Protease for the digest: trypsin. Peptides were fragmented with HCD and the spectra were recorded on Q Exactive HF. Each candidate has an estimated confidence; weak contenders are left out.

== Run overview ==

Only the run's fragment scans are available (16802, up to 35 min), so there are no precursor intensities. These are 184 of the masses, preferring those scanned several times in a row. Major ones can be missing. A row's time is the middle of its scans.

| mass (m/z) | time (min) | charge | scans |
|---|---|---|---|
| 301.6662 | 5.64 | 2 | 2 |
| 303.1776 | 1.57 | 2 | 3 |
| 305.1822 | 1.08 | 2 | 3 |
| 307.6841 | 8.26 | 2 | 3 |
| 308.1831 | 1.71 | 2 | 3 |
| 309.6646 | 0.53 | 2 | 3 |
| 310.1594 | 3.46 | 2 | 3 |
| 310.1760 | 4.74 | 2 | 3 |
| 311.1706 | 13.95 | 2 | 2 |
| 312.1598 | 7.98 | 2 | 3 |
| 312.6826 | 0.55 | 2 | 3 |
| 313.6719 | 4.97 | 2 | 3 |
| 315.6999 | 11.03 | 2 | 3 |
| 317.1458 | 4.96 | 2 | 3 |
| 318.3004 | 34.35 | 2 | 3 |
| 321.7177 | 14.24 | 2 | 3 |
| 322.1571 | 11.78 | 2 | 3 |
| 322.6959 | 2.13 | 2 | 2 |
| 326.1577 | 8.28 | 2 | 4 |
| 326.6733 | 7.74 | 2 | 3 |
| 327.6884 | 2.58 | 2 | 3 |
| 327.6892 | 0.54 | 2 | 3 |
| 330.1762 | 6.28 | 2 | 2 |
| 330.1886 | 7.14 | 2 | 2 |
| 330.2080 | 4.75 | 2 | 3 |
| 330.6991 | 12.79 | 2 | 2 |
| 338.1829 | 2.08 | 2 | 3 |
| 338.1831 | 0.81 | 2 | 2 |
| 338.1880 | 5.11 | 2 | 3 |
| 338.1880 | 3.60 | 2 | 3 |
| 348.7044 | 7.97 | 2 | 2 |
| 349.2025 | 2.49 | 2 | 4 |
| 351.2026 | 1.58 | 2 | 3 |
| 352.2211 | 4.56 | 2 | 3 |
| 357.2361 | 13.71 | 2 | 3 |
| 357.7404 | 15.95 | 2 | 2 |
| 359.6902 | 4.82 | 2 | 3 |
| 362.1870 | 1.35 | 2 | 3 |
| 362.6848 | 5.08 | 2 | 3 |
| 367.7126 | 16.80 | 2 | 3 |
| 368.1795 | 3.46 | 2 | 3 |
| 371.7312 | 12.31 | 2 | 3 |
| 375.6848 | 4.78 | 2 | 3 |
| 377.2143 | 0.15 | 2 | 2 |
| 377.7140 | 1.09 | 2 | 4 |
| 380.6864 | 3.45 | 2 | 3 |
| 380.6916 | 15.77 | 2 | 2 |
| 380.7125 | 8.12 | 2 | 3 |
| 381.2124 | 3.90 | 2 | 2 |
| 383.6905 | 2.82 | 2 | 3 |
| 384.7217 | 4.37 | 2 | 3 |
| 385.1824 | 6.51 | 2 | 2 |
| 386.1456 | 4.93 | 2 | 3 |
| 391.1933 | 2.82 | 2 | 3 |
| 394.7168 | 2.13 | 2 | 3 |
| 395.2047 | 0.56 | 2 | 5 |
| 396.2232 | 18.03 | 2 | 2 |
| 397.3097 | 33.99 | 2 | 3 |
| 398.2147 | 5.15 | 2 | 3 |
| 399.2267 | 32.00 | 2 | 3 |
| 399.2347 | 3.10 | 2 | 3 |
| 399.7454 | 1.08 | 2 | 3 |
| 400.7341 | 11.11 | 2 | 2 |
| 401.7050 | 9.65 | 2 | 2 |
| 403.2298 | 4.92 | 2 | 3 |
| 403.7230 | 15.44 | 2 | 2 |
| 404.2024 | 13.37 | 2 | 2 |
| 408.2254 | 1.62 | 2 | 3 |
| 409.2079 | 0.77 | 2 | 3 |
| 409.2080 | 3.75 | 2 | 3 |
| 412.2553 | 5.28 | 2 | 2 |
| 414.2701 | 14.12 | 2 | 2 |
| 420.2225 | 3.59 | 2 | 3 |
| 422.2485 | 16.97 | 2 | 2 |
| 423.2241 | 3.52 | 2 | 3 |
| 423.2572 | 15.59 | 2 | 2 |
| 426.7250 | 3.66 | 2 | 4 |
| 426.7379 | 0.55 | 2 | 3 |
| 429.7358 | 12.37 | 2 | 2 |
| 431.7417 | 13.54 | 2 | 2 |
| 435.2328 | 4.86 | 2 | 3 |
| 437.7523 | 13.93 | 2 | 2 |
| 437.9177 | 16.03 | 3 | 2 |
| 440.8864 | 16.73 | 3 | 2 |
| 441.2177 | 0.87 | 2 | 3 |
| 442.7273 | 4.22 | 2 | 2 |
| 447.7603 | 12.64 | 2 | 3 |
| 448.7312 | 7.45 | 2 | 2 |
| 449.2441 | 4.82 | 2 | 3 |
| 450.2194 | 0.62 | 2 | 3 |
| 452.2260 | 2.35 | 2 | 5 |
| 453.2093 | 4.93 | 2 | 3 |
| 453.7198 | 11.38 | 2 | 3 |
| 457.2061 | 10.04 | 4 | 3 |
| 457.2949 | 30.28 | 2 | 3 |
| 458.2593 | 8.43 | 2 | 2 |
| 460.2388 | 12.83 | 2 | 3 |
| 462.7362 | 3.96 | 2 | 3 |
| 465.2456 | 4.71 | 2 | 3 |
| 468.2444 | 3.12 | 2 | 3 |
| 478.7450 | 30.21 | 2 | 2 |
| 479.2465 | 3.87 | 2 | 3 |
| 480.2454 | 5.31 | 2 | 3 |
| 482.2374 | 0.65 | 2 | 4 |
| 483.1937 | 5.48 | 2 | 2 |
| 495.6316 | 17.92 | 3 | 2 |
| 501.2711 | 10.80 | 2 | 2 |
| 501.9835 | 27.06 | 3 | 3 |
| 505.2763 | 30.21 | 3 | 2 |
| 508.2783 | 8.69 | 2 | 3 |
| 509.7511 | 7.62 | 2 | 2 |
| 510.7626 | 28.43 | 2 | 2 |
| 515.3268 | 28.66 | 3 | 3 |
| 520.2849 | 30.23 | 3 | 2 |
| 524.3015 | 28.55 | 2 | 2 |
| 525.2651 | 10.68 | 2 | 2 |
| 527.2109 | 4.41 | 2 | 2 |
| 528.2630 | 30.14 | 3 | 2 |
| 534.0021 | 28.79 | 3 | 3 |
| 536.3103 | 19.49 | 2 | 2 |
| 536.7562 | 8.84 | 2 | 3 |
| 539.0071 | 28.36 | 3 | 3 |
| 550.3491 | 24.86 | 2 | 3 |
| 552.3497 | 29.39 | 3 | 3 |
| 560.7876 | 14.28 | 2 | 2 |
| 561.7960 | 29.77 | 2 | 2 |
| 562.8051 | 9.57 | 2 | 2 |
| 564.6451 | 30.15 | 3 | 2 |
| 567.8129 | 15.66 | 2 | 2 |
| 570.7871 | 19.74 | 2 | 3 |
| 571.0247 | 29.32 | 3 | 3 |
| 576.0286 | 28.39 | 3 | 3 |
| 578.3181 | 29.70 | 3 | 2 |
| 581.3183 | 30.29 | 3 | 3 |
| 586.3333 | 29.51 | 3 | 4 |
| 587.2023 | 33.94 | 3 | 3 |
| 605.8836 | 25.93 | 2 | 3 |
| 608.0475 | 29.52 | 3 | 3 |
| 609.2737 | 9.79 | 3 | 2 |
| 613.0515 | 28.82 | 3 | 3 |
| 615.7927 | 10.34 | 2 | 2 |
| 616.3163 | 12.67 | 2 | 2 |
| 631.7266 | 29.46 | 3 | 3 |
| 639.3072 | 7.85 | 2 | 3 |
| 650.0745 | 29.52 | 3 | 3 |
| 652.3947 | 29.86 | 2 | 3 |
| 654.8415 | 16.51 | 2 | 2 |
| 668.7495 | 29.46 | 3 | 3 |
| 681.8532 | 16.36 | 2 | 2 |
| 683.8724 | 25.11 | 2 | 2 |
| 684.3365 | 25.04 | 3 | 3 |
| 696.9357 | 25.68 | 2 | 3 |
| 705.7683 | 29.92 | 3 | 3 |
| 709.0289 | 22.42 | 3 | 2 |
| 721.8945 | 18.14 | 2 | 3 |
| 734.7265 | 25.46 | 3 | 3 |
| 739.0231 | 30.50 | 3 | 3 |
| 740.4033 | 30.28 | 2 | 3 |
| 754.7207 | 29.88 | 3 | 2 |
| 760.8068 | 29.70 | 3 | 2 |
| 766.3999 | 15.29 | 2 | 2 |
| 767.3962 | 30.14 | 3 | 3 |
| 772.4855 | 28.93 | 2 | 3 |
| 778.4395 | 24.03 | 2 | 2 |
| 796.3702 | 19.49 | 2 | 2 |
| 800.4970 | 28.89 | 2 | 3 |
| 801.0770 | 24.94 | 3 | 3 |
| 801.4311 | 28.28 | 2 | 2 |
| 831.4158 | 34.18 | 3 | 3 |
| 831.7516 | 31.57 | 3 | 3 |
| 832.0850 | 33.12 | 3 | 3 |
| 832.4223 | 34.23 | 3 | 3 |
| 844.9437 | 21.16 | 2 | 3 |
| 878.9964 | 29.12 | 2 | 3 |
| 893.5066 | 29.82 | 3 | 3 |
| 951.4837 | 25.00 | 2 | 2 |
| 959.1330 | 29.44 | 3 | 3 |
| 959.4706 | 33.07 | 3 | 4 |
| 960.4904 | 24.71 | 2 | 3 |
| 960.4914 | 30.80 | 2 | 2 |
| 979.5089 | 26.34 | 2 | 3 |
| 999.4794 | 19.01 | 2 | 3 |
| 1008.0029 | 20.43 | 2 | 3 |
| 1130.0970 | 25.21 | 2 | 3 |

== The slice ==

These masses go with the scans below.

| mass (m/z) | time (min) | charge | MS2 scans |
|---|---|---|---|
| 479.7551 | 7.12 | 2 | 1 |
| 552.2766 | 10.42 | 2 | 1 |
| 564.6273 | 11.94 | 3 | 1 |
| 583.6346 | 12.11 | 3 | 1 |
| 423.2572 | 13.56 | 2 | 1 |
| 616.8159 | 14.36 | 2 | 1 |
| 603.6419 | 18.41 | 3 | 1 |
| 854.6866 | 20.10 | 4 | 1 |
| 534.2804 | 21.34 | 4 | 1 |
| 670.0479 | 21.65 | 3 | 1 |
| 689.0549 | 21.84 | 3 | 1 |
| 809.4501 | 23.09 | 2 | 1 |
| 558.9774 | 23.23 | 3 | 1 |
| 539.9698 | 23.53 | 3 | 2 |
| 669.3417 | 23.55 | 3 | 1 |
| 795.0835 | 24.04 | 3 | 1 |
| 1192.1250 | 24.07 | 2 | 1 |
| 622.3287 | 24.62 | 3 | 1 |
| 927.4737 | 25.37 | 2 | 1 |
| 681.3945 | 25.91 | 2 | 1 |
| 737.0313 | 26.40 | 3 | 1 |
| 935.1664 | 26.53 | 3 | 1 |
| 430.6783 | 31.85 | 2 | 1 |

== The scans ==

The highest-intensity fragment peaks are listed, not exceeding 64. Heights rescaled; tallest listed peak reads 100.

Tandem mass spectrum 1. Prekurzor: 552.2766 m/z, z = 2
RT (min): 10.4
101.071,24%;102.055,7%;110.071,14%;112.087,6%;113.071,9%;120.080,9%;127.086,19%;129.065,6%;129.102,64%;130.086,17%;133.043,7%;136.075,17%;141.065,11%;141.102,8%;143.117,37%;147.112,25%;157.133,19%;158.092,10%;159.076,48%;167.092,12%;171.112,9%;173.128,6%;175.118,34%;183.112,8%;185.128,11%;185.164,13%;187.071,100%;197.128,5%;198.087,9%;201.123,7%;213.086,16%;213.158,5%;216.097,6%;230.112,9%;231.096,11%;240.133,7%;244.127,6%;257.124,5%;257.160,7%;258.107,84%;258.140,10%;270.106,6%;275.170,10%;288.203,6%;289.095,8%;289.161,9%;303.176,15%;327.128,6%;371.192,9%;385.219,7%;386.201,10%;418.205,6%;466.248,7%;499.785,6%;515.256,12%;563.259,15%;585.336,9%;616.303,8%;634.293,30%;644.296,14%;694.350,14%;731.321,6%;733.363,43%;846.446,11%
Ranking: {"DAAIVAC[+57.0215]QQK": 0.99}
Peak labels: {"101.071": "immonium Q", "129.102": "y(1)-H2O", "130.086": "y(1)-NH3", "133.043": "immonium C(cam)", "143.117": "internal VA-CO", "147.112": "y(1)", "157.133": "internal AI-CO", "159.076": "a(2)", "171.112": "internal VA", "185.128": "internal AI", "185.164": "internal IV-CO", "187.071": "b(2)", "213.158": "internal IV", "230.112": "a(3)", "257.124": "internal QQ", "257.160": "y(2)-H2O", "258.107": "b(3)", "275.170": "y(2)", "289.095": "internal C[+57.0215]Q", "371.192": "b(4)", "385.219": "y(3)-H2O", "386.201": "y(3)-NH3", "563.259": "y(4)", "634.293": "y(5)", "733.363": "y(6)", "846.446": "y(7)"}

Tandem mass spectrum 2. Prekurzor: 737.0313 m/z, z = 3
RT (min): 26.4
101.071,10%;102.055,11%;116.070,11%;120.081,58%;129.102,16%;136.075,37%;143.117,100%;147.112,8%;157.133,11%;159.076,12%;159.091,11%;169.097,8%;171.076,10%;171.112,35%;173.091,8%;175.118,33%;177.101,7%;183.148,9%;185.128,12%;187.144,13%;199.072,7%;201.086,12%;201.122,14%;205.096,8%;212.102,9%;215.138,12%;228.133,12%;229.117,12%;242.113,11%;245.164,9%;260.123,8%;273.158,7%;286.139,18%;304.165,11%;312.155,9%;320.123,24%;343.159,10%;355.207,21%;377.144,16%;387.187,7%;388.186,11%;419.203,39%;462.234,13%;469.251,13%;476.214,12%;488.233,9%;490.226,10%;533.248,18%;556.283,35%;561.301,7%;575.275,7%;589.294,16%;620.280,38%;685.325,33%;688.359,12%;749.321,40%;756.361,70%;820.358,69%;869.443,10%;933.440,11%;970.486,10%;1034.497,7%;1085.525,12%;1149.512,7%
Ranking: {"GIDGFVVTSALDTLAESNPM[+15.9949]R": 0.99}
Peak labels: {"102.055": "immonium E", "120.081": "immonium F", "143.117": "a(2)", "157.133": "internal AL-CO", "159.076": "internal SA", "171.112": "b(2)", "173.091": "internal AE-CO", "175.118": "y(1)", "177.101": "internal GF-CO", "185.128": "internal AL", "187.144": "internal TL-CO", "201.086": "internal AE", "201.122": "internal VT", "205.096": "internal GF", "212.102": "internal NP", "215.138": "internal TL", "229.117": "internal ID", "242.113": "internal TSA-H2O", "260.123": "internal TSA", "286.139": "b(3)", "304.165": "internal GFV", "320.123": "internal DGF", "343.159": "b(4)", "355.207": "y(3)-CH4SO", "387.187": "internal SALD", "419.203": "y(3)", "462.234": "a(5)", "469.251": "y(4)-CH4SO", "490.226": "b(5)", "533.248": "y(4)", "556.283": "y(5)-CH4SO", "561.301": "a(6)", "589.294": "b(6)", "620.280": "y(5)", "685.325": "y(6)-CH4SO", "688.359": "b(7)", "749.321": "y(6)", "756.361": "y(7)-CH4SO", "820.358": "y(7)", "869.443": "y(8)-CH4SO", "933.440": "y(8)", "970.486": "y(9)-CH4SO", "1034.497": "y(9)", "1149.512": "y(10)"}

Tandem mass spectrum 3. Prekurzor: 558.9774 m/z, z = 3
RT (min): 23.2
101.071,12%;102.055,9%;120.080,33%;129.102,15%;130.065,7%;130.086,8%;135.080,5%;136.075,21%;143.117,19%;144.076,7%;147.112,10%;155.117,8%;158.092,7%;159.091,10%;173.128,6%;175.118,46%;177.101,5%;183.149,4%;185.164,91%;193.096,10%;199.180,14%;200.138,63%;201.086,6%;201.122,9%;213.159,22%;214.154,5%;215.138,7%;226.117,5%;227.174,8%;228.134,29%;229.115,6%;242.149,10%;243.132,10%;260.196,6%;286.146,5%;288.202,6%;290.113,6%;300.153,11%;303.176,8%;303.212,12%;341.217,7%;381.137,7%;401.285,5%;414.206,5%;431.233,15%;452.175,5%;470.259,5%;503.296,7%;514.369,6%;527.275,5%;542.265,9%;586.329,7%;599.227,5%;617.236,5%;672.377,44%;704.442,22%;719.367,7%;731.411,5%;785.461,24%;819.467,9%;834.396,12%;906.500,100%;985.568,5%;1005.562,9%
Ranking: {"[+57.0215]-GLLEGYSILLQQQR": 0.70}
Peak labels: {"101.071": "immonium Q", "102.055": "immonium E", "136.075": "immonium Y", "158.092": "y(1)-NH3", "175.118": "y(1)", "200.138": "a(2)", "228.134": "b(2)", "286.146": "y(2)-NH3", "300.153": "internal LEG", "303.176": "y(2)", "341.217": "b(3)", "414.206": "y(3)-NH3", "431.233": "y(3)", "470.259": "b(4)", "527.275": "b(5)", "542.265": "y(4)-NH3", "672.377": "y(5)", "785.461": "y(6)", "985.568": "y(8)"}

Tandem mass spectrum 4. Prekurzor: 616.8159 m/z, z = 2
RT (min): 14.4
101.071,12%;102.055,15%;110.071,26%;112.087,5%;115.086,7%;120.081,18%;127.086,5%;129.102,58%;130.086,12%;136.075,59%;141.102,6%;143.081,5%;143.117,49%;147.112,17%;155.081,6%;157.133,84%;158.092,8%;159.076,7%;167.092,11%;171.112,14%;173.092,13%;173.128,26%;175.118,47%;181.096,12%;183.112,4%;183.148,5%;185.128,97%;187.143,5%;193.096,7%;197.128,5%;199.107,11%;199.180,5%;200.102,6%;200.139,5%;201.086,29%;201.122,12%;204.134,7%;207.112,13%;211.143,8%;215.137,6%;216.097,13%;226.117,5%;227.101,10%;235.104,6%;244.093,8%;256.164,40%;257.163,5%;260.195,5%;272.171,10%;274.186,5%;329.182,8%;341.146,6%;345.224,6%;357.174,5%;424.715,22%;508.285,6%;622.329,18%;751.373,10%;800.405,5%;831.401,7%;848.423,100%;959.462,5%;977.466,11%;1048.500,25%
Ranking: {"ALAEPENYAVR": 0.99}
Peak labels: {"102.055": "immonium E", "112.087": "immonium R-NH3", "136.075": "immonium Y", "143.117": "internal AV-CO", "157.133": "a(2)", "158.092": "y(1)-NH3", "171.112": "internal AV", "173.092": "internal AE-CO", "175.118": "y(1)", "185.128": "b(2)", "199.107": "internal EP-CO", "201.086": "internal AE", "216.097": "internal EN-CO", "227.101": "internal EP", "244.093": "internal EN", "256.164": "b(3)", "257.163": "y(2)-NH3", "274.186": "y(2)", "341.146": "internal PEN", "345.224": "y(3)", "424.715": "y(7)++", "508.285": "y(4)", "622.329": "y(5)", "751.373": "y(6)", "831.401": "y(7)-NH3", "848.423": "y(7)", "977.466": "y(8)", "1048.500": "y(9)"}

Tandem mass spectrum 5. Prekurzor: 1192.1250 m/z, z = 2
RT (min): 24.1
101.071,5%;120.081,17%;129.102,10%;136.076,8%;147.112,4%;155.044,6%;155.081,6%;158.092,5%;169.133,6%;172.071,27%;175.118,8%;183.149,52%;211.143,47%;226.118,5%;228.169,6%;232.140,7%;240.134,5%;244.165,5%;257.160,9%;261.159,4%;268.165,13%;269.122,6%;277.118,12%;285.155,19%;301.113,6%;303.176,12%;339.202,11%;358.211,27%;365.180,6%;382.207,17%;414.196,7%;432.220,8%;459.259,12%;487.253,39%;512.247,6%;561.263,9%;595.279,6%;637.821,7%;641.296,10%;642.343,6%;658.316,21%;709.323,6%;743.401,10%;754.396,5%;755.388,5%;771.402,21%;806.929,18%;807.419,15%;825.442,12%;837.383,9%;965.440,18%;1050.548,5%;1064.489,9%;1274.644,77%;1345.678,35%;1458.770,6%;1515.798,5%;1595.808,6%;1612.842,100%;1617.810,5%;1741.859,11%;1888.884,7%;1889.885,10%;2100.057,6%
Ranking: {"GNIPIFEPGLAPLVQQNYEAGR": 0.99}
Peak labels: {"101.071": "immonium Q", "120.081": "immonium F", "136.076": "immonium Y", "155.044": "b(2)-NH3", "155.081": "internal PG", "158.092": "y(1)-NH3", "172.071": "b(2)", "175.118": "y(1)", "183.149": "internal IP-CO", "211.143": "internal IP", "232.140": "y(2)", "257.160": "a(3)", "261.159": "internal IF", "268.165": "internal PGL", "277.118": "internal FE", "285.155": "b(3)", "303.176": "y(3)", "339.202": "internal PGLA", "358.211": "internal PIF", "365.180": "b(4)-NH3", "382.207": "b(4)", "432.220": "y(4)", "487.253": "internal PIFE", "595.279": "y(5)", "637.821": "y(11)++", "709.323": "y(6)", "743.401": "a(7)", "771.402": "b(7)", "806.929": "y(15)++", "837.383": "y(7)", "965.440": "y(8)", "1274.644": "y(11)", "1345.678": "y(12)", "1458.770": "y(13)", "1515.798": "y(14)", "1595.808": "y(15)-NH3", "1612.842": "y(15)", "1741.859": "y(16)"}

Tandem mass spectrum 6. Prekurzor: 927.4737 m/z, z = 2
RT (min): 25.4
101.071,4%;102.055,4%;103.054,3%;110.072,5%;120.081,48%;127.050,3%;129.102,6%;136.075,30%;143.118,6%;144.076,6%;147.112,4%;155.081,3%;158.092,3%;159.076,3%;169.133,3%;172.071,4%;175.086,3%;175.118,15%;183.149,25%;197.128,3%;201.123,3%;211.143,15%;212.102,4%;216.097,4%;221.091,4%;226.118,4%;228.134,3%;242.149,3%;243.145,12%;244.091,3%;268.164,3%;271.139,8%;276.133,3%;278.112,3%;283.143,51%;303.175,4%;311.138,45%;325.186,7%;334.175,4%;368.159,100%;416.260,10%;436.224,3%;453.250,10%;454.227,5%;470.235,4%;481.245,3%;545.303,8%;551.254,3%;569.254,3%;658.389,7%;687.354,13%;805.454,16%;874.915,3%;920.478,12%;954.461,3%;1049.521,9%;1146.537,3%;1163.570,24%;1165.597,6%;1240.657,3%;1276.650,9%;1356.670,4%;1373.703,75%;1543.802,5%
Ranking: {"FYGLPLNEDFIELQR": 0.99}
Peak labels: {"101.071": "immonium Q", "102.055": "immonium E", "120.081": "immonium F", "136.075": "immonium Y", "158.092": "y(1)-NH3", "175.118": "y(1)", "183.149": "internal LP-CO", "211.143": "internal LP", "216.097": "internal NE-CO", "221.091": "internal YG", "228.134": "internal LN", "242.149": "internal LQ", "244.091": "internal NE", "268.164": "internal GLP", "283.143": "a(2)", "303.175": "y(2)", "311.138": "b(2)", "325.186": "internal PLN", "334.175": "internal YGL", "368.159": "b(3)", "416.260": "y(3)", "453.250": "a(4)", "454.227": "internal PLNE", "481.245": "b(4)", "545.303": "y(4)", "569.254": "internal PLNED", "658.389": "y(5)", "687.354": "y(11)++", "805.454": "y(6)", "920.478": "y(7)", "1049.521": "y(8)", "1146.537": "y(9)-NH3", "1163.570": "y(9)", "1276.650": "y(10)", "1356.670": "y(11)-NH3", "1373.703": "y(11)", "1543.802": "y(13)"}

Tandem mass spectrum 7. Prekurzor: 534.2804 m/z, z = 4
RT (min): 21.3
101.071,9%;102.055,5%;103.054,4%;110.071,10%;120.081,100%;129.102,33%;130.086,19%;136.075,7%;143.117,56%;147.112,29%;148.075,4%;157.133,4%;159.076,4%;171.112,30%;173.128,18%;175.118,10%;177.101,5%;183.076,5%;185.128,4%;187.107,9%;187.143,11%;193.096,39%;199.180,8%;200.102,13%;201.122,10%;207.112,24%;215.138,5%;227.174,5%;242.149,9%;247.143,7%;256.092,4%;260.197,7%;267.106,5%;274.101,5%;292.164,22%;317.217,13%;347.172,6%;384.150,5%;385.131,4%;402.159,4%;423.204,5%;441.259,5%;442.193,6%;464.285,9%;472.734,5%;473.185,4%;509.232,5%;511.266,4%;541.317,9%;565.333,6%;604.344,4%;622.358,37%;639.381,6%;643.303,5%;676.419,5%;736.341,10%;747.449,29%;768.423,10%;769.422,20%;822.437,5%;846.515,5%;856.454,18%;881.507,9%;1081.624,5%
Ranking: {"KAM[+15.9949]FQNM[+15.9949]AVSLIEHELIK": 0.99}
Peak labels: {"101.071": "immonium Q", "102.055": "immonium E", "110.071": "immonium H", "120.081": "immonium F", "129.102": "y(1)-H2O", "130.086": "y(1)-NH3", "147.112": "y(1)", "187.143": "y(3)++", "260.197": "y(2)", "347.172": "b(3)", "441.259": "y(7)++", "442.193": "b(7)++", "509.232": "internal IEHE", "541.317": "y(9)++", "622.358": "y(5)-NH3", "639.381": "y(5)", "736.341": "b(6)", "768.423": "y(6)", "881.507": "y(7)", "1081.624": "y(9)"}

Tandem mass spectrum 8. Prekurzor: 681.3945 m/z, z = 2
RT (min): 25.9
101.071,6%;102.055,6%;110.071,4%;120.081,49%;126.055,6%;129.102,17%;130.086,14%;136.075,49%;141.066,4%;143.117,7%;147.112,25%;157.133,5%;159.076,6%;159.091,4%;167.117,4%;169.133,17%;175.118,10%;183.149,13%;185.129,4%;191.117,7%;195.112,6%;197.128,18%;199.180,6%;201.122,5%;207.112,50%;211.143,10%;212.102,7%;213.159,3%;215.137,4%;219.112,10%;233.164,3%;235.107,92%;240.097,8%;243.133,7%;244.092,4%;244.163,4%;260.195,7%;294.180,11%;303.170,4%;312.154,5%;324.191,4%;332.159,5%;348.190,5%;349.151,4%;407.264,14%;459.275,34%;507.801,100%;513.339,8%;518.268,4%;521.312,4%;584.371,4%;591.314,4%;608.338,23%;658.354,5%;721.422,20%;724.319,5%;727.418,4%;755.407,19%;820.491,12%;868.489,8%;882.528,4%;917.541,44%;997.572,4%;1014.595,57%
Ranking: {"YALPPVISNFIK": 0.99}
Peak labels: {"120.081": "immonium F", "129.102": "y(1)-H2O", "130.086": "y(1)-NH3", "136.075": "immonium Y", "147.112": "y(1)", "157.133": "internal AL-CO", "167.117": "internal PP-CO", "169.133": "internal PV-CO", "183.149": "internal LP-CO", "185.129": "internal AL", "195.112": "internal PP", "197.128": "internal PV", "201.122": "internal IS", "207.112": "a(2)", "211.143": "internal LP", "213.159": "internal VI", "235.107": "b(2)", "260.195": "y(2)", "294.180": "internal PPV", "348.190": "b(3)", "349.151": "internal SNF", "407.264": "y(3)", "459.275": "y(8)++", "507.801": "y(9)++", "521.312": "y(4)", "591.314": "y(5)-NH3", "608.338": "y(5)", "658.354": "internal PVISNF", "721.422": "y(6)", "820.491": "y(7)", "917.541": "y(8)", "997.572": "y(9)-NH3", "1014.595": "y(9)"}

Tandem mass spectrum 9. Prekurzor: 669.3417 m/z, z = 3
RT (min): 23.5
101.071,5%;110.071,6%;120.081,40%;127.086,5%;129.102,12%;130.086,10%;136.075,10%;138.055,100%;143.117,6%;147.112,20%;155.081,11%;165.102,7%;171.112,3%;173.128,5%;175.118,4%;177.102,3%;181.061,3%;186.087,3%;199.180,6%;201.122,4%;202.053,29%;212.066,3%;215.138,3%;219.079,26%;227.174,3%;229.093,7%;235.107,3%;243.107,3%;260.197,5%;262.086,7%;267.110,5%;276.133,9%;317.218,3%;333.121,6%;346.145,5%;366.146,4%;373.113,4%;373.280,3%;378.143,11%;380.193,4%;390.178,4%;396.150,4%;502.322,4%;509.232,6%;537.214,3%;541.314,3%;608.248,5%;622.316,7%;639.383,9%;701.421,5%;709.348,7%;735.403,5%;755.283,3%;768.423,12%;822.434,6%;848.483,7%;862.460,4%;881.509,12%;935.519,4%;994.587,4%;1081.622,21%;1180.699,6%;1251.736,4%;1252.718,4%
Relative to scan 7, this peptide measures about 128.09 Da lighter. The peaks in common include scan 7's y(1), y(2), y(5), y(6), y(7), y(9) and y(9)++. Moved by the same mass: that scan's b(3) to 219.079 (b(2) here), b(6) to 608.248 (b(5) here).
Ranking: {"AM[+15.9949]FQNM[+15.9949]AVSLIEHELIK": 0.99}
Peak labels: {"101.071": "immonium Q", "110.071": "immonium H", "120.081": "immonium F", "129.102": "y(1)-H2O", "130.086": "y(1)-NH3", "147.112": "y(1)", "155.081": "b(2)-CH4SO", "219.079": "b(2)", "260.197": "y(2)", "333.121": "internal NM[+15.9949]A", "366.146": "b(3)", "373.280": "y(3)", "380.193": "internal IEH", "390.178": "internal FQN", "396.150": "internal EHE", "502.322": "y(4)", "509.232": "internal IEHE", "537.214": "internal M[+15.9949]FQN", "541.314": "y(9)++", "608.248": "b(5)", "639.383": "y(5)", "755.283": "b(6)", "768.423": "y(6)", "881.509": "y(7)", "994.587": "y(8)", "1081.622": "y(9)", "1180.699": "y(10)", "1251.736": "y(11)"}

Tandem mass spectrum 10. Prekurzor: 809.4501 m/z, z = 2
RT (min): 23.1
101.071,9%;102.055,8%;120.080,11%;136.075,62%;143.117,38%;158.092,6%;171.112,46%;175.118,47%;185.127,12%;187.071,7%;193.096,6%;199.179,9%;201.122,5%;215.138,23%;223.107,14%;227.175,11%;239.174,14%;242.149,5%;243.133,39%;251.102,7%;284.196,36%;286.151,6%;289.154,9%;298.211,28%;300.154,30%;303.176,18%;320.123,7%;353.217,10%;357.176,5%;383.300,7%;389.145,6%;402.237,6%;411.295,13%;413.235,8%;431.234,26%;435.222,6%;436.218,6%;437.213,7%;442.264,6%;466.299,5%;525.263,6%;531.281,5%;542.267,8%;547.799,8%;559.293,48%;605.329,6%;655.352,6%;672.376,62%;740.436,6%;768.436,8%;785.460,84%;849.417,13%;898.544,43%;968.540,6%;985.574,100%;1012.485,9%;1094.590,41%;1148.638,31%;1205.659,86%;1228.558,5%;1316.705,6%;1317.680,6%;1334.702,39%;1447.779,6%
Ranking: {"GLLEGYSILLQQQR": 0.99}
Peak labels: {"101.071": "immonium Q", "102.055": "immonium E", "136.075": "immonium Y", "143.117": "a(2)", "158.092": "y(1)-NH3", "171.112": "b(2)", "175.118": "y(1)", "187.071": "internal EG", "199.179": "internal LL-CO", "201.122": "internal SI", "215.138": "internal LE-CO", "223.107": "internal YS-CO", "227.175": "internal LL", "242.149": "internal LQ", "243.133": "internal LE", "251.102": "internal YS", "284.196": "b(3)", "286.151": "y(2)-NH3", "300.154": "internal LEG", "303.176": "y(2)", "413.235": "b(4)", "431.234": "y(3)", "542.267": "y(4)-NH3", "559.293": "y(4)", "655.352": "y(5)-NH3", "672.376": "y(5)", "768.436": "y(6)-NH3", "785.460": "y(6)", "898.544": "y(7)", "968.540": "y(8)-NH3", "985.574": "y(8)", "1148.638": "y(9)", "1205.659": "y(10)", "1317.680": "y(11)-NH3", "1334.702": "y(11)", "1447.779": "y(12)"}

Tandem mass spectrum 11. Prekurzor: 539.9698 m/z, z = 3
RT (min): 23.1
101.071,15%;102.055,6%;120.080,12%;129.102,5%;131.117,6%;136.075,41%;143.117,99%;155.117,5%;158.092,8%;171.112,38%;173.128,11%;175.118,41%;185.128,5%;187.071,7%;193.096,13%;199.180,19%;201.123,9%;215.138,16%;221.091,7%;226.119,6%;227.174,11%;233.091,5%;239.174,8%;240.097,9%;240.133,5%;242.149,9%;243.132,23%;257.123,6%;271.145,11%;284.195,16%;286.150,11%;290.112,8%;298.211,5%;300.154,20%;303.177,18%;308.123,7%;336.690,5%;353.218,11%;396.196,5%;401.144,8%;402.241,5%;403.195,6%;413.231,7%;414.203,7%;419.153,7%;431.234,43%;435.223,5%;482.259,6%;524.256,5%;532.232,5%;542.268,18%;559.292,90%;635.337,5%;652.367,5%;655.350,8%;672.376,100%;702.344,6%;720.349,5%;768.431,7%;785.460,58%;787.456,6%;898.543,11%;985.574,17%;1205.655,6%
Same neutral mass as scan 10, at another charge and at about the same time. The peaks in common include that scan's y(2), y(3), y(4), y(5), y(6), y(7), y(8) and y(10).
Ranking: {"GLLEGYSILLQQQR": 0.99}
Peak labels: {"101.071": "immonium Q", "102.055": "immonium E", "136.075": "immonium Y", "143.117": "a(2)", "158.092": "y(1)-NH3", "171.112": "b(2)", "173.128": "internal SI-CO", "175.118": "y(1)", "187.071": "internal EG", "193.096": "internal GY-CO", "199.180": "internal LL-CO", "201.123": "internal SI", "215.138": "internal LE-CO", "221.091": "internal GY", "227.174": "internal LL", "242.149": "internal LQ", "243.132": "internal LE", "257.123": "internal QQ", "284.195": "b(3)", "286.150": "y(2)-NH3", "290.112": "internal GYS-H2O", "300.154": "internal LEG", "303.177": "y(2)", "308.123": "internal GYS", "336.690": "y(5)++", "431.234": "y(3)", "542.268": "y(4)-NH3", "559.292": "y(4)", "655.350": "y(5)-NH3", "672.376": "y(5)", "702.344": "b(7)-H2O", "720.349": "b(7)", "768.431": "y(6)-NH3", "785.460": "y(6)", "898.543": "y(7)", "985.574": "y(8)", "1205.655": "y(10)"}

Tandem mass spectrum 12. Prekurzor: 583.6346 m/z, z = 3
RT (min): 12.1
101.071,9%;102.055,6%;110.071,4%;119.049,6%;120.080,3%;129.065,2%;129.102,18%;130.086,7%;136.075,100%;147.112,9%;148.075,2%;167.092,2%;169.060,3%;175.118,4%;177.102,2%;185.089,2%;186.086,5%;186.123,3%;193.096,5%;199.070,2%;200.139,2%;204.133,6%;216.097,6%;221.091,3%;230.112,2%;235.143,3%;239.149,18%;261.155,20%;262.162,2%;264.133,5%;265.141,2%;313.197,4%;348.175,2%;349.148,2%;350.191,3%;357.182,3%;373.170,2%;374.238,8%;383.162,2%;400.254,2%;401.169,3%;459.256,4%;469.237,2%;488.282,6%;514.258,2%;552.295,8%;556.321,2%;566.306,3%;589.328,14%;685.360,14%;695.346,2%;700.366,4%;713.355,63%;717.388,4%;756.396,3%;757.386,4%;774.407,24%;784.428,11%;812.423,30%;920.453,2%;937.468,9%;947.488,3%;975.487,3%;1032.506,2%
Ranking: {"[+57.0215]-VRPSSEVYGQTNIGGK": 0.70}
Peak labels: {"101.071": "immonium Q", "102.055": "immonium E", "129.102": "a(1)", "130.086": "y(1)-NH3", "136.075": "immonium Y", "147.112": "y(1)", "186.086": "internal GQ", "186.123": "y(2)-H2O", "193.096": "internal YG-CO", "204.133": "y(2)", "216.097": "internal TN", "221.091": "internal YG", "230.112": "internal QT", "261.155": "y(3)", "313.197": "b(2)", "348.175": "b(6)-H2O++", "349.148": "internal YGQ", "350.191": "y(7)-H2O++", "357.182": "b(6)++", "374.238": "y(4)", "469.237": "y(9)++", "488.282": "y(5)", "566.306": "b(5)-H2O", "589.328": "y(6)", "685.360": "a(6)", "695.346": "b(6)-H2O", "700.366": "y(7)-NH3", "713.355": "b(6)", "717.388": "y(7)", "756.396": "y(8)-H2O", "757.386": "y(8)-NH3", "774.407": "y(8)", "784.428": "a(7)", "812.423": "b(7)", "937.468": "y(9)", "947.488": "a(8)", "975.487": "b(8)", "1032.506": "b(9)"}

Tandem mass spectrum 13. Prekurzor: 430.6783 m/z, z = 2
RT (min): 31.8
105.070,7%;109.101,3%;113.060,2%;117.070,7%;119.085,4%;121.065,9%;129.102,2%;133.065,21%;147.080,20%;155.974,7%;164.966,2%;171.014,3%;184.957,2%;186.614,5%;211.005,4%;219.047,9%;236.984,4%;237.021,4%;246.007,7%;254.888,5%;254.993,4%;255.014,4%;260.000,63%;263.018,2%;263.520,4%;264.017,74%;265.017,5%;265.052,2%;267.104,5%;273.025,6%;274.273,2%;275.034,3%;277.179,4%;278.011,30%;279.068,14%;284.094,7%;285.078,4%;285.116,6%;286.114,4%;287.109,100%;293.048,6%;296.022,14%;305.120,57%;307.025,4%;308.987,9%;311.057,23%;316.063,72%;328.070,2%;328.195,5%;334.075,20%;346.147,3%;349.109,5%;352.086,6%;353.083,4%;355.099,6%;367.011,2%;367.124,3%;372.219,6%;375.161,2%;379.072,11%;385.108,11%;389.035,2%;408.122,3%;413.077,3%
Ranking: no confident match

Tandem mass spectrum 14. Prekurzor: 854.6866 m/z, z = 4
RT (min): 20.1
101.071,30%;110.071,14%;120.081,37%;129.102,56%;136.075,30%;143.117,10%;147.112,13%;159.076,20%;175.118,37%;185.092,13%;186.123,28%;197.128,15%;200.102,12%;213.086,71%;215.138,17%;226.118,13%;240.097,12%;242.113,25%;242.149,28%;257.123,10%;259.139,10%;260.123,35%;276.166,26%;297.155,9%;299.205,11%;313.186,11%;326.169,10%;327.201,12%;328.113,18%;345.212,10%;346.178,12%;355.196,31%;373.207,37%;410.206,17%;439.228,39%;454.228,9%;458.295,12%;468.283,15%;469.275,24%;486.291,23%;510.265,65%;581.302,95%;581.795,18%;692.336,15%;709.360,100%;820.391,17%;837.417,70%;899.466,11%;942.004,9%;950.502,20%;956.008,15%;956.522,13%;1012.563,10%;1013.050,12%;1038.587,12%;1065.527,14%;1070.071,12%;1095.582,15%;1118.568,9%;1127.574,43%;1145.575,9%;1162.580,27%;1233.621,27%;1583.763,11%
Ranking: {"TGTLIGKPQAAIFGAHSM[+15.9949]LLDDPDLQQAAYTR": 0.99}
Peak labels: {"101.071": "immonium Q", "110.071": "immonium H", "120.081": "immonium F", "136.075": "immonium Y", "159.076": "b(2)", "175.118": "y(1)", "185.092": "internal DP-CO", "186.123": "internal GK", "197.128": "internal TL-H2O", "200.102": "internal QA", "213.086": "internal DP", "215.138": "internal TL", "226.118": "internal PQ", "242.113": "b(3)-H2O", "242.149": "internal LQ", "257.123": "internal QQ", "259.139": "y(2)-NH3", "260.123": "b(3)", "276.166": "y(2)", "297.155": "internal PQA", "299.205": "internal IGK", "326.169": "internal PDL", "327.201": "b(7)-H2O++", "328.113": "internal DDP", "345.212": "a(4)", "346.178": "y(6)-H2O++", "355.196": "b(4)-H2O", "373.207": "b(4)", "410.206": "y(7)-H2O++", "439.228": "y(3)", "454.228": "internal PDLQ", "458.295": "a(5)", "468.283": "b(5)-H2O", "486.291": "b(5)", "510.265": "y(4)", "581.302": "y(5)", "581.795": "y(10)++", "692.336": "y(6)-NH3", "709.360": "y(6)", "820.391": "y(7)-NH3", "837.417": "y(7)", "899.466": "b(18)++", "950.502": "y(8)", "956.008": "b(19)++", "1038.587": "b(11)", "1065.527": "y(9)", "1070.071": "b(21)++", "1118.568": "b(22)-H2O++", "1127.574": "b(22)++", "1162.580": "y(10)", "1233.621": "b(24)++"}

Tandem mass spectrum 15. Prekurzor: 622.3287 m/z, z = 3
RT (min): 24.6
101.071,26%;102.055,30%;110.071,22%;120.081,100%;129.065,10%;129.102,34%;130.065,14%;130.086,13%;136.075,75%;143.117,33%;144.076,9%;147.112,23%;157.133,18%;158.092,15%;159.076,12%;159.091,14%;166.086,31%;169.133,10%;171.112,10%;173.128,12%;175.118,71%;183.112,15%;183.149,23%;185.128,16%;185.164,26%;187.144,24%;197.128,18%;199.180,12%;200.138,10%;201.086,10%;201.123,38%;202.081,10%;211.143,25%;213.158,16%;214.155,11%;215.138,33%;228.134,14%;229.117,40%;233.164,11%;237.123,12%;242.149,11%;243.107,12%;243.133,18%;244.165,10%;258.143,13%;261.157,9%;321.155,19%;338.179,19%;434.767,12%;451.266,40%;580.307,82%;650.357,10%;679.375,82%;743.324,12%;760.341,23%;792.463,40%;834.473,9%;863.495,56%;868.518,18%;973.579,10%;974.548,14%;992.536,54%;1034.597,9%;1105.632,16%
Ranking: {"IDTTSNQLEALVEIYR": 0.90}
Peak labels: {"101.071": "immonium Q", "102.055": "immonium E", "136.075": "immonium Y", "157.133": "internal AL-CO", "158.092": "y(1)-NH3", "175.118": "y(1)", "185.128": "internal AL", "185.164": "internal LV-CO", "201.086": "internal EA", "201.123": "a(2)", "202.081": "internal SN", "213.158": "internal LV", "214.155": "internal QL-CO", "215.138": "internal LE-CO", "229.117": "b(2)", "242.149": "internal QL", "243.107": "internal NQ", "243.133": "internal LE", "321.155": "y(2)-NH3", "338.179": "y(2)", "451.266": "y(3)", "580.307": "y(4)", "679.375": "y(5)", "743.324": "b(7)-NH3", "760.341": "b(7)", "792.463": "y(6)", "863.495": "y(7)", "992.536": "y(8)", "1105.632": "y(9)"}

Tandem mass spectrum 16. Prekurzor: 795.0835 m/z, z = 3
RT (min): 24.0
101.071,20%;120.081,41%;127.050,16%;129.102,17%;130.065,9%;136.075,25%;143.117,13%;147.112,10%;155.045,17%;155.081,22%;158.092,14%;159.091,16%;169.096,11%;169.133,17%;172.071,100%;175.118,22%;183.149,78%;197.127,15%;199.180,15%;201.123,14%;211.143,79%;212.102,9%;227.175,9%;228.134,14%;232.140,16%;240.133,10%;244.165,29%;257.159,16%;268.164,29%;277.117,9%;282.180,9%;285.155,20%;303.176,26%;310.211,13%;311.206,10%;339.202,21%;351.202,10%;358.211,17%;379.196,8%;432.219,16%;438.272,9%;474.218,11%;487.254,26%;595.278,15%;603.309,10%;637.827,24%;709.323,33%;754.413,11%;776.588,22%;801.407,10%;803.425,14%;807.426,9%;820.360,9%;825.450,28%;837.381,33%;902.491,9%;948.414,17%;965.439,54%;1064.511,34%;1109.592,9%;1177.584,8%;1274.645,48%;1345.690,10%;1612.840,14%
The same neutral mass as scan 5, at another charge and at about the same time. The peaks in common include that scan's y(5), y(6), y(7), y(8), y(11), y(11)++, y(12) and y(15).
Ranking: {"GNIPIFEPGLAPLVQQNYEAGR": 0.99}
Peak labels: {"101.071": "immonium Q", "120.081": "immonium F", "136.075": "immonium Y", "155.045": "b(2)-NH3", "155.081": "internal PG", "158.092": "y(1)-NH3", "169.096": "internal AP", "172.071": "b(2)", "175.118": "y(1)", "183.149": "internal IP-CO", "211.143": "internal IP", "228.134": "internal NI", "232.140": "y(2)", "257.159": "a(3)", "268.164": "internal PGL", "277.117": "internal FE", "282.180": "internal LAP", "285.155": "b(3)", "303.176": "y(3)", "310.211": "internal PLV", "339.202": "internal PGLA", "358.211": "internal PIF", "432.219": "y(4)", "438.272": "internal NIPI", "474.218": "y(8)-H2O++", "487.254": "internal PIFE", "595.278": "y(5)", "637.827": "y(11)++", "709.323": "y(6)", "820.360": "y(7)-NH3", "837.381": "y(7)", "948.414": "y(8)-NH3", "965.439": "y(8)", "1064.511": "y(9)", "1109.592": "b(11)", "1177.584": "y(10)", "1274.645": "y(11)", "1345.690": "y(12)", "1612.840": "y(15)"}

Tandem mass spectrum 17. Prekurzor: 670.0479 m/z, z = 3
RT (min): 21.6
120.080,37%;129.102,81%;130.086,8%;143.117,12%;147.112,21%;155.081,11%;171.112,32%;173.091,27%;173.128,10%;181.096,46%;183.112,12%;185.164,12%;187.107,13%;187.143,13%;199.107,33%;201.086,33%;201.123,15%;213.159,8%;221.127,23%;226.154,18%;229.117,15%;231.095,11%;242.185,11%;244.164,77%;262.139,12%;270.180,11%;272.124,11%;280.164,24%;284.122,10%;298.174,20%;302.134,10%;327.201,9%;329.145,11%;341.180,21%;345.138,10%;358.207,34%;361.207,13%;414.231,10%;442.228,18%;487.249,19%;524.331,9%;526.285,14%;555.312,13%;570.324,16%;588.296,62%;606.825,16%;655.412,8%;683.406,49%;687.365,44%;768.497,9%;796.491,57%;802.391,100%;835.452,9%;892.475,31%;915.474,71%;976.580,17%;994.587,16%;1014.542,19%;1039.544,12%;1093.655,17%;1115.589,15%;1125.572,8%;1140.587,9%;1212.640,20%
Ranking: {"LKDGVGLLPTVLDVTENPK": 0.99}
Peak labels: {"129.102": "y(1)-H2O", "130.086": "y(1)-NH3", "143.117": "internal GL-CO", "147.112": "y(1)", "171.112": "internal GL", "173.128": "internal TV-CO", "183.112": "internal TV-H2O", "185.164": "internal VL-CO", "199.107": "b(4)-NH3++", "201.123": "internal TV", "213.159": "internal VL", "226.154": "y(2)-H2O", "229.117": "internal LD", "231.095": "internal TE", "242.185": "b(2)", "244.164": "y(2)", "270.180": "internal VGL", "272.124": "internal DGV", "280.164": "internal PTV-H2O", "298.174": "internal PTV", "327.201": "internal GVGL", "329.145": "internal DGVG", "341.180": "y(3)-NH3", "345.138": "internal TEN", "358.207": "y(3)", "414.231": "b(4)", "487.249": "y(4)", "526.285": "internal PTVLD", "570.324": "b(6)", "588.296": "y(5)", "606.825": "y(11)++", "655.412": "a(7)", "683.406": "b(7)", "687.365": "y(6)", "768.497": "a(8)", "796.491": "b(8)", "802.391": "y(7)", "915.474": "y(8)", "976.580": "b(10)-H2O", "994.587": "b(10)", "1014.542": "y(9)", "1093.655": "b(11)", "1115.589": "y(10)", "1212.640": "y(11)"}

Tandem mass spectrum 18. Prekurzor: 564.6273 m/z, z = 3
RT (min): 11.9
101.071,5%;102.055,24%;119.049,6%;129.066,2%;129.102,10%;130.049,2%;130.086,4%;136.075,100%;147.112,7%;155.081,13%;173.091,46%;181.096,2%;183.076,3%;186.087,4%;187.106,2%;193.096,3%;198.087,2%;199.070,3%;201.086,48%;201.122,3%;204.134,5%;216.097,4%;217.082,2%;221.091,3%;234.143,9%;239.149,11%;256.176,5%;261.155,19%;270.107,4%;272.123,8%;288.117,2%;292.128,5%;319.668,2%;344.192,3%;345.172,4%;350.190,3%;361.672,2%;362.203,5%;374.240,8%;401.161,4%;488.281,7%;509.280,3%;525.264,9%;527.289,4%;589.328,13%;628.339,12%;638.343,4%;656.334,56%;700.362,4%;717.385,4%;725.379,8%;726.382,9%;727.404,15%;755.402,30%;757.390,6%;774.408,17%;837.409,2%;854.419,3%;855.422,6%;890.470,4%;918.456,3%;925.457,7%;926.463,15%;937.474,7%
Ranking: {"VRPSSEVYGQTNIGGK": 0.99}
Peak labels: {"101.071": "immonium Q", "102.055": "immonium E", "129.102": "y(1)-H2O", "130.086": "y(1)-NH3", "136.075": "immonium Y", "147.112": "y(1)", "186.087": "internal GQ", "187.106": "y(2)-NH3", "193.096": "internal YG-CO", "198.087": "internal TN-H2O", "199.070": "internal SE-H2O", "204.134": "y(2)", "216.097": "internal TN", "217.082": "internal SE", "221.091": "internal YG", "239.149": "b(2)-NH3", "256.176": "b(2)", "261.155": "y(3)", "272.123": "internal PSS", "319.668": "b(6)-H2O++", "350.190": "y(7)-H2O++", "374.240": "y(4)", "488.281": "y(5)", "509.280": "b(5)-H2O", "527.289": "b(5)", "589.328": "y(6)", "628.339": "a(6)", "656.334": "b(6)", "700.362": "y(7)-NH3", "717.385": "y(7)", "727.404": "a(7)", "755.402": "b(7)", "774.408": "y(8)", "890.470": "a(8)", "918.456": "b(8)", "937.474": "y(9)"}

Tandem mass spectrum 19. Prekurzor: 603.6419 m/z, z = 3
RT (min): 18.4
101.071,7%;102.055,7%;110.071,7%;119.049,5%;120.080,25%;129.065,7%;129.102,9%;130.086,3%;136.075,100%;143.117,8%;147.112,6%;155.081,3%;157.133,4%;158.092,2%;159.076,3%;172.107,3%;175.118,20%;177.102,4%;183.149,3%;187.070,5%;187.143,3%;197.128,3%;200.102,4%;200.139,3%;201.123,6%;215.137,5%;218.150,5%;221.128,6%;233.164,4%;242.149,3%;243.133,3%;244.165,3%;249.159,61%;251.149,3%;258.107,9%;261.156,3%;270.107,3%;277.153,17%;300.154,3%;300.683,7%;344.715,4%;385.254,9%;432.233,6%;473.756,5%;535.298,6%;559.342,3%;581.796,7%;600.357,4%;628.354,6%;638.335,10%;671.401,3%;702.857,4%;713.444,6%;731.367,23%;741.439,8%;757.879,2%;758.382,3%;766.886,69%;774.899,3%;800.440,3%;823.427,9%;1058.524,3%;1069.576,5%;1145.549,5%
Ranking: {"YLAGELSEEEFRPLR": 0.99}
Peak labels: {"101.071": "internal AG-CO", "102.055": "immonium E", "120.080": "immonium F", "129.065": "internal AG", "136.075": "immonium Y", "158.092": "y(1)-NH3", "159.076": "internal GE-CO", "175.118": "y(1)", "187.070": "internal GE", "201.123": "internal LS", "215.137": "internal EL-CO", "242.149": "internal LAG", "243.133": "internal EL", "249.159": "a(2)", "258.107": "internal AGE", "277.153": "b(2)", "300.154": "internal GEL", "344.715": "y(5)++", "385.254": "y(3)", "473.756": "y(7)++", "581.796": "y(9)++", "638.335": "y(10)++", "671.401": "y(5)-NH3", "702.857": "y(11)++", "731.367": "y(12)++", "757.879": "y(13)-H2O++", "758.382": "y(13)-H2O++ isotope", "766.886": "y(13)++", "800.440": "y(6)-NH3", "823.427": "y(14)++", "1058.524": "y(8)-NH3", "1145.549": "y(9)-NH3"}

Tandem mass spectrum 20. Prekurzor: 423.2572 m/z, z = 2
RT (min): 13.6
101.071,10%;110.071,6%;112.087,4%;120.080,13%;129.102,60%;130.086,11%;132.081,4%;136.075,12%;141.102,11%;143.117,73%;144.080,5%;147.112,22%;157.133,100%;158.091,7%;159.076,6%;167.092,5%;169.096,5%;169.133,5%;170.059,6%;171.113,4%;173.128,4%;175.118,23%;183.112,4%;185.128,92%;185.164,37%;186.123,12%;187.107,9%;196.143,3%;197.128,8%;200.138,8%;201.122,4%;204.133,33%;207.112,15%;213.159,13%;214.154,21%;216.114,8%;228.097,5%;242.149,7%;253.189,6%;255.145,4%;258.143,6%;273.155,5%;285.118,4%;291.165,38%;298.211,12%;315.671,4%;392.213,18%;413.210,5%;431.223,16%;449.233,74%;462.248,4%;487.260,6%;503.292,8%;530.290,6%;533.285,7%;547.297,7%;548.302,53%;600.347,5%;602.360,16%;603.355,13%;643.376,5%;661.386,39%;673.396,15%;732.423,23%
Ranking: {"LALVGTSGK": 0.99}
Peak labels: {"129.102": "y(1)-H2O", "130.086": "y(1)-NH3", "147.112": "y(1)", "157.133": "a(2)", "159.076": "internal GT", "185.128": "b(2)", "185.164": "internal LV-CO", "186.123": "y(2)-H2O", "187.107": "y(2)-NH3", "204.133": "y(2)", "213.159": "internal LV", "216.114": "y(5)-H2O++", "258.143": "internal VGT", "273.155": "y(3)-H2O", "291.165": "y(3)", "298.211": "b(3)", "392.213": "y(4)", "431.223": "y(5)-H2O", "449.233": "y(5)", "530.290": "y(6)-H2O", "548.302": "y(6)", "643.376": "y(7)-H2O", "661.386": "y(7)", "732.423": "y(8)"}

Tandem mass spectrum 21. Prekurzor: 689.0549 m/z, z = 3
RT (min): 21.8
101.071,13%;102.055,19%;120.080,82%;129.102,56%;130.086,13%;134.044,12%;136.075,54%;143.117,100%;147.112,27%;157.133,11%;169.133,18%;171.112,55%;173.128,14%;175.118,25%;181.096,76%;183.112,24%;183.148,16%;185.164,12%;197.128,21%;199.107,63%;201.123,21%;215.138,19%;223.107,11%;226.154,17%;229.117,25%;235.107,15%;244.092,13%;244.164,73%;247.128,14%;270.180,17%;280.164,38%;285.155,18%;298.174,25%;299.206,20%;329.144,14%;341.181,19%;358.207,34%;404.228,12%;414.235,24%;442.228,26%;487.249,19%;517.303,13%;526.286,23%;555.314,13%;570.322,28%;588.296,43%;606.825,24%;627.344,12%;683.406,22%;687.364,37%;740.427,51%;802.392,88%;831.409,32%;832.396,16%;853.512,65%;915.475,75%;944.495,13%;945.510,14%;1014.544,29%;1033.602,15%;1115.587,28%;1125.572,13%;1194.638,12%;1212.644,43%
Relative to scan 17, this peptide measures about 57.02 Da heavier. Shared peaks include that scan's y(5), y(6), y(7), y(8), y(9), y(10), y(11) and y(11)++. Moved by the same mass: that scan's b(2) to 299.206, b(6) to 627.344, b(7) to 740.427, b(8) to 853.512.
Ranking: {"[+57.0215]-LKDGVGLLPTVLDVTENPK": 0.85}
Peak labels: {"102.055": "immonium E", "129.102": "y(1)-H2O", "130.086": "y(1)-NH3", "143.117": "a(1)", "147.112": "y(1)", "171.112": "b(1)", "173.128": "internal TV-CO", "183.112": "internal TV-H2O", "199.107": "b(3)-NH3++", "201.123": "internal TV", "226.154": "y(2)-H2O", "229.117": "internal LD", "244.092": "internal EN", "244.164": "y(2)", "270.180": "internal VGL", "280.164": "internal PTV-H2O", "298.174": "internal PTV", "299.206": "b(2)", "329.144": "internal DGVG", "341.181": "y(3)-NH3", "358.207": "y(3)", "414.235": "b(3)", "487.249": "y(4)", "517.303": "b(10)-H2O++", "526.286": "internal PTVLD", "570.322": "b(5)", "588.296": "y(5)", "606.825": "y(11)++", "627.344": "b(6)", "687.364": "y(6)", "740.427": "b(7)", "802.392": "y(7)", "853.512": "b(8)", "915.475": "y(8)", "1014.544": "y(9)", "1033.602": "b(10)-H2O", "1115.587": "y(10)", "1194.638": "y(11)-H2O", "1212.644": "y(11)"}

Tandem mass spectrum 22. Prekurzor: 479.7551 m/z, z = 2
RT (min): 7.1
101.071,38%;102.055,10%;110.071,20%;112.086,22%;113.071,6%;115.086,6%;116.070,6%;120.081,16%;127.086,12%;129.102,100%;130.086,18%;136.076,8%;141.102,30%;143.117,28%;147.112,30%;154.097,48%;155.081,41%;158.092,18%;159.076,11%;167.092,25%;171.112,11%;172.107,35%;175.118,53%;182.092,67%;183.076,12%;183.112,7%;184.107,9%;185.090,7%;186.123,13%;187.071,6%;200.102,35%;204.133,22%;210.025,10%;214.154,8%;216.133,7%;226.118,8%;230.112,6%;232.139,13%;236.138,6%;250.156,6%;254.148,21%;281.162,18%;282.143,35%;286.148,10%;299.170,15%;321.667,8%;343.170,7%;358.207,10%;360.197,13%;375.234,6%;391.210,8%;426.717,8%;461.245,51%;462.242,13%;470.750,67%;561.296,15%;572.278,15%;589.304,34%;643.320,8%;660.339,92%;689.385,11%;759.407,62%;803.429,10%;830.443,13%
Ranking: {"QAVAQTQGR": 0.99}
Peak labels: {"101.071": "a(1)", "112.086": "immonium R-NH3", "143.117": "internal AV-CO", "158.092": "y(1)-NH3", "171.112": "internal AV", "172.107": "a(2)", "175.118": "y(1)", "182.092": "b(2)-H2O", "183.076": "b(2)-NH3", "200.102": "b(2)", "230.112": "internal QT", "232.139": "y(2)", "281.162": "b(3)-H2O", "282.143": "b(3)-NH3", "286.148": "y(5)-H2O++", "299.170": "b(3)", "321.667": "y(6)-H2O++", "343.170": "y(3)-NH3", "360.197": "y(3)", "461.245": "y(4)", "470.750": "parent-H2O++", "572.278": "y(5)-NH3", "589.304": "y(5)", "660.339": "y(6)", "759.407": "y(7)", "830.443": "y(8)"}

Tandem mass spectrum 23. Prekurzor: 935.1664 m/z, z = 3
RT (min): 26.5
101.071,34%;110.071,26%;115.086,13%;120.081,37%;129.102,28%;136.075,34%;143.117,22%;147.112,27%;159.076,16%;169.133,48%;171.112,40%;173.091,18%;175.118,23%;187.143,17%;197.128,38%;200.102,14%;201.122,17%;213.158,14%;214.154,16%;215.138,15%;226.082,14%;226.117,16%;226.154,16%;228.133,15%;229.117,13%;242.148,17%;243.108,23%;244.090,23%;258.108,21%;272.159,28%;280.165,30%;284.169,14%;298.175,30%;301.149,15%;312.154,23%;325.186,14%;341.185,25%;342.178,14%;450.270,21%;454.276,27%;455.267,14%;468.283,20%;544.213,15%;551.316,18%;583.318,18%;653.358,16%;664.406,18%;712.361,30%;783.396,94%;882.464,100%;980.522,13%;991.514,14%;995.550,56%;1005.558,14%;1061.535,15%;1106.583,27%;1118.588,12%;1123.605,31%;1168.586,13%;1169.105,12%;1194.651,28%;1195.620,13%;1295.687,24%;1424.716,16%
Ranking: {"LGTPVTINQVLDQETAQLVAEELGHK": 0.99}
Peak labels: {"101.071": "immonium Q", "110.071": "immonium H", "129.102": "y(1)-H2O", "143.117": "a(2)", "147.112": "y(1)", "159.076": "internal GT", "169.133": "internal PV-CO", "171.112": "b(2)", "173.091": "internal TA", "187.143": "internal TI-CO", "197.128": "internal PV", "200.102": "internal AQ", "201.122": "internal VT", "213.158": "internal VL", "214.154": "internal QL-CO", "215.138": "internal TI", "228.133": "internal IN", "229.117": "internal LD", "242.148": "internal QL", "243.108": "internal NQ", "244.090": "internal DQ", "258.108": "internal QE", "272.159": "b(3)", "280.165": "internal TPV-H2O", "284.169": "y(2)", "298.175": "internal TPV", "301.149": "internal TAQ", "342.178": "internal NQV", "450.270": "b(5)-H2O", "454.276": "y(4)", "468.283": "b(5)", "551.316": "b(6)-H2O", "583.318": "y(5)", "653.358": "internal PVTINQ", "664.406": "b(7)-H2O", "712.361": "y(6)", "783.396": "y(7)", "882.464": "y(8)", "995.550": "y(9)", "1005.558": "b(10)-H2O", "1061.535": "y(19)++", "1106.583": "y(10)-NH3", "1123.605": "y(10)", "1194.651": "y(11)", "1295.687": "y(12)", "1424.716": "y(13)"}

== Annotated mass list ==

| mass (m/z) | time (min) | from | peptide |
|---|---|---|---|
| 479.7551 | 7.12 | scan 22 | QAVAQTQGR |
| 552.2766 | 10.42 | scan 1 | DAAIVAC[+57.0215]QQK |
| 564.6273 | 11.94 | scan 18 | VRPSSEVYGQTNIGGK |
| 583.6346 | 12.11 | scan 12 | [+57.0215]-VRPSSEVYGQTNIGGK (uncertain) |
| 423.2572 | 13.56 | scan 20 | LALVGTSGK |
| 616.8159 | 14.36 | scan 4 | ALAEPENYAVR |
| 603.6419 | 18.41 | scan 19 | YLAGELSEEEFRPLR |
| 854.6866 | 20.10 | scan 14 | TGTLIGKPQAAIFGAHSM[+15.9949]LLDDPDLQQAAYTR |
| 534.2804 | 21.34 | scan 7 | KAM[+15.9949]FQNM[+15.9949]AVSLIEHELIK |
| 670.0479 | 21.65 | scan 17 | LKDGVGLLPTVLDVTENPK |
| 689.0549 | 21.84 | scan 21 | [+57.0215]-LKDGVGLLPTVLDVTENPK |
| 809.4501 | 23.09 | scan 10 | GLLEGYSILLQQQR |
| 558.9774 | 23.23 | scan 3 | [+57.0215]-GLLEGYSILLQQQR (uncertain) |
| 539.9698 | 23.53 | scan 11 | GLLEGYSILLQQQR |
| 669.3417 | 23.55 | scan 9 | AM[+15.9949]FQNM[+15.9949]AVSLIEHELIK |
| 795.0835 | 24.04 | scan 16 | GNIPIFEPGLAPLVQQNYEAGR |
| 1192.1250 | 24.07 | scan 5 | GNIPIFEPGLAPLVQQNYEAGR |
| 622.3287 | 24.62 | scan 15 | IDTTSNQLEALVEIYR |
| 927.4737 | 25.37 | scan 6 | FYGLPLNEDFIELQR |
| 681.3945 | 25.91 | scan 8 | YALPPVISNFIK |
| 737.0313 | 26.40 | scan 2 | GIDGFVVTSALDTLAESNPM[+15.9949]R |
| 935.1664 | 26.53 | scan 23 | LGTPVTINQVLDQETAQLVAEELGHK |
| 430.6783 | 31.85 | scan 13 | no label |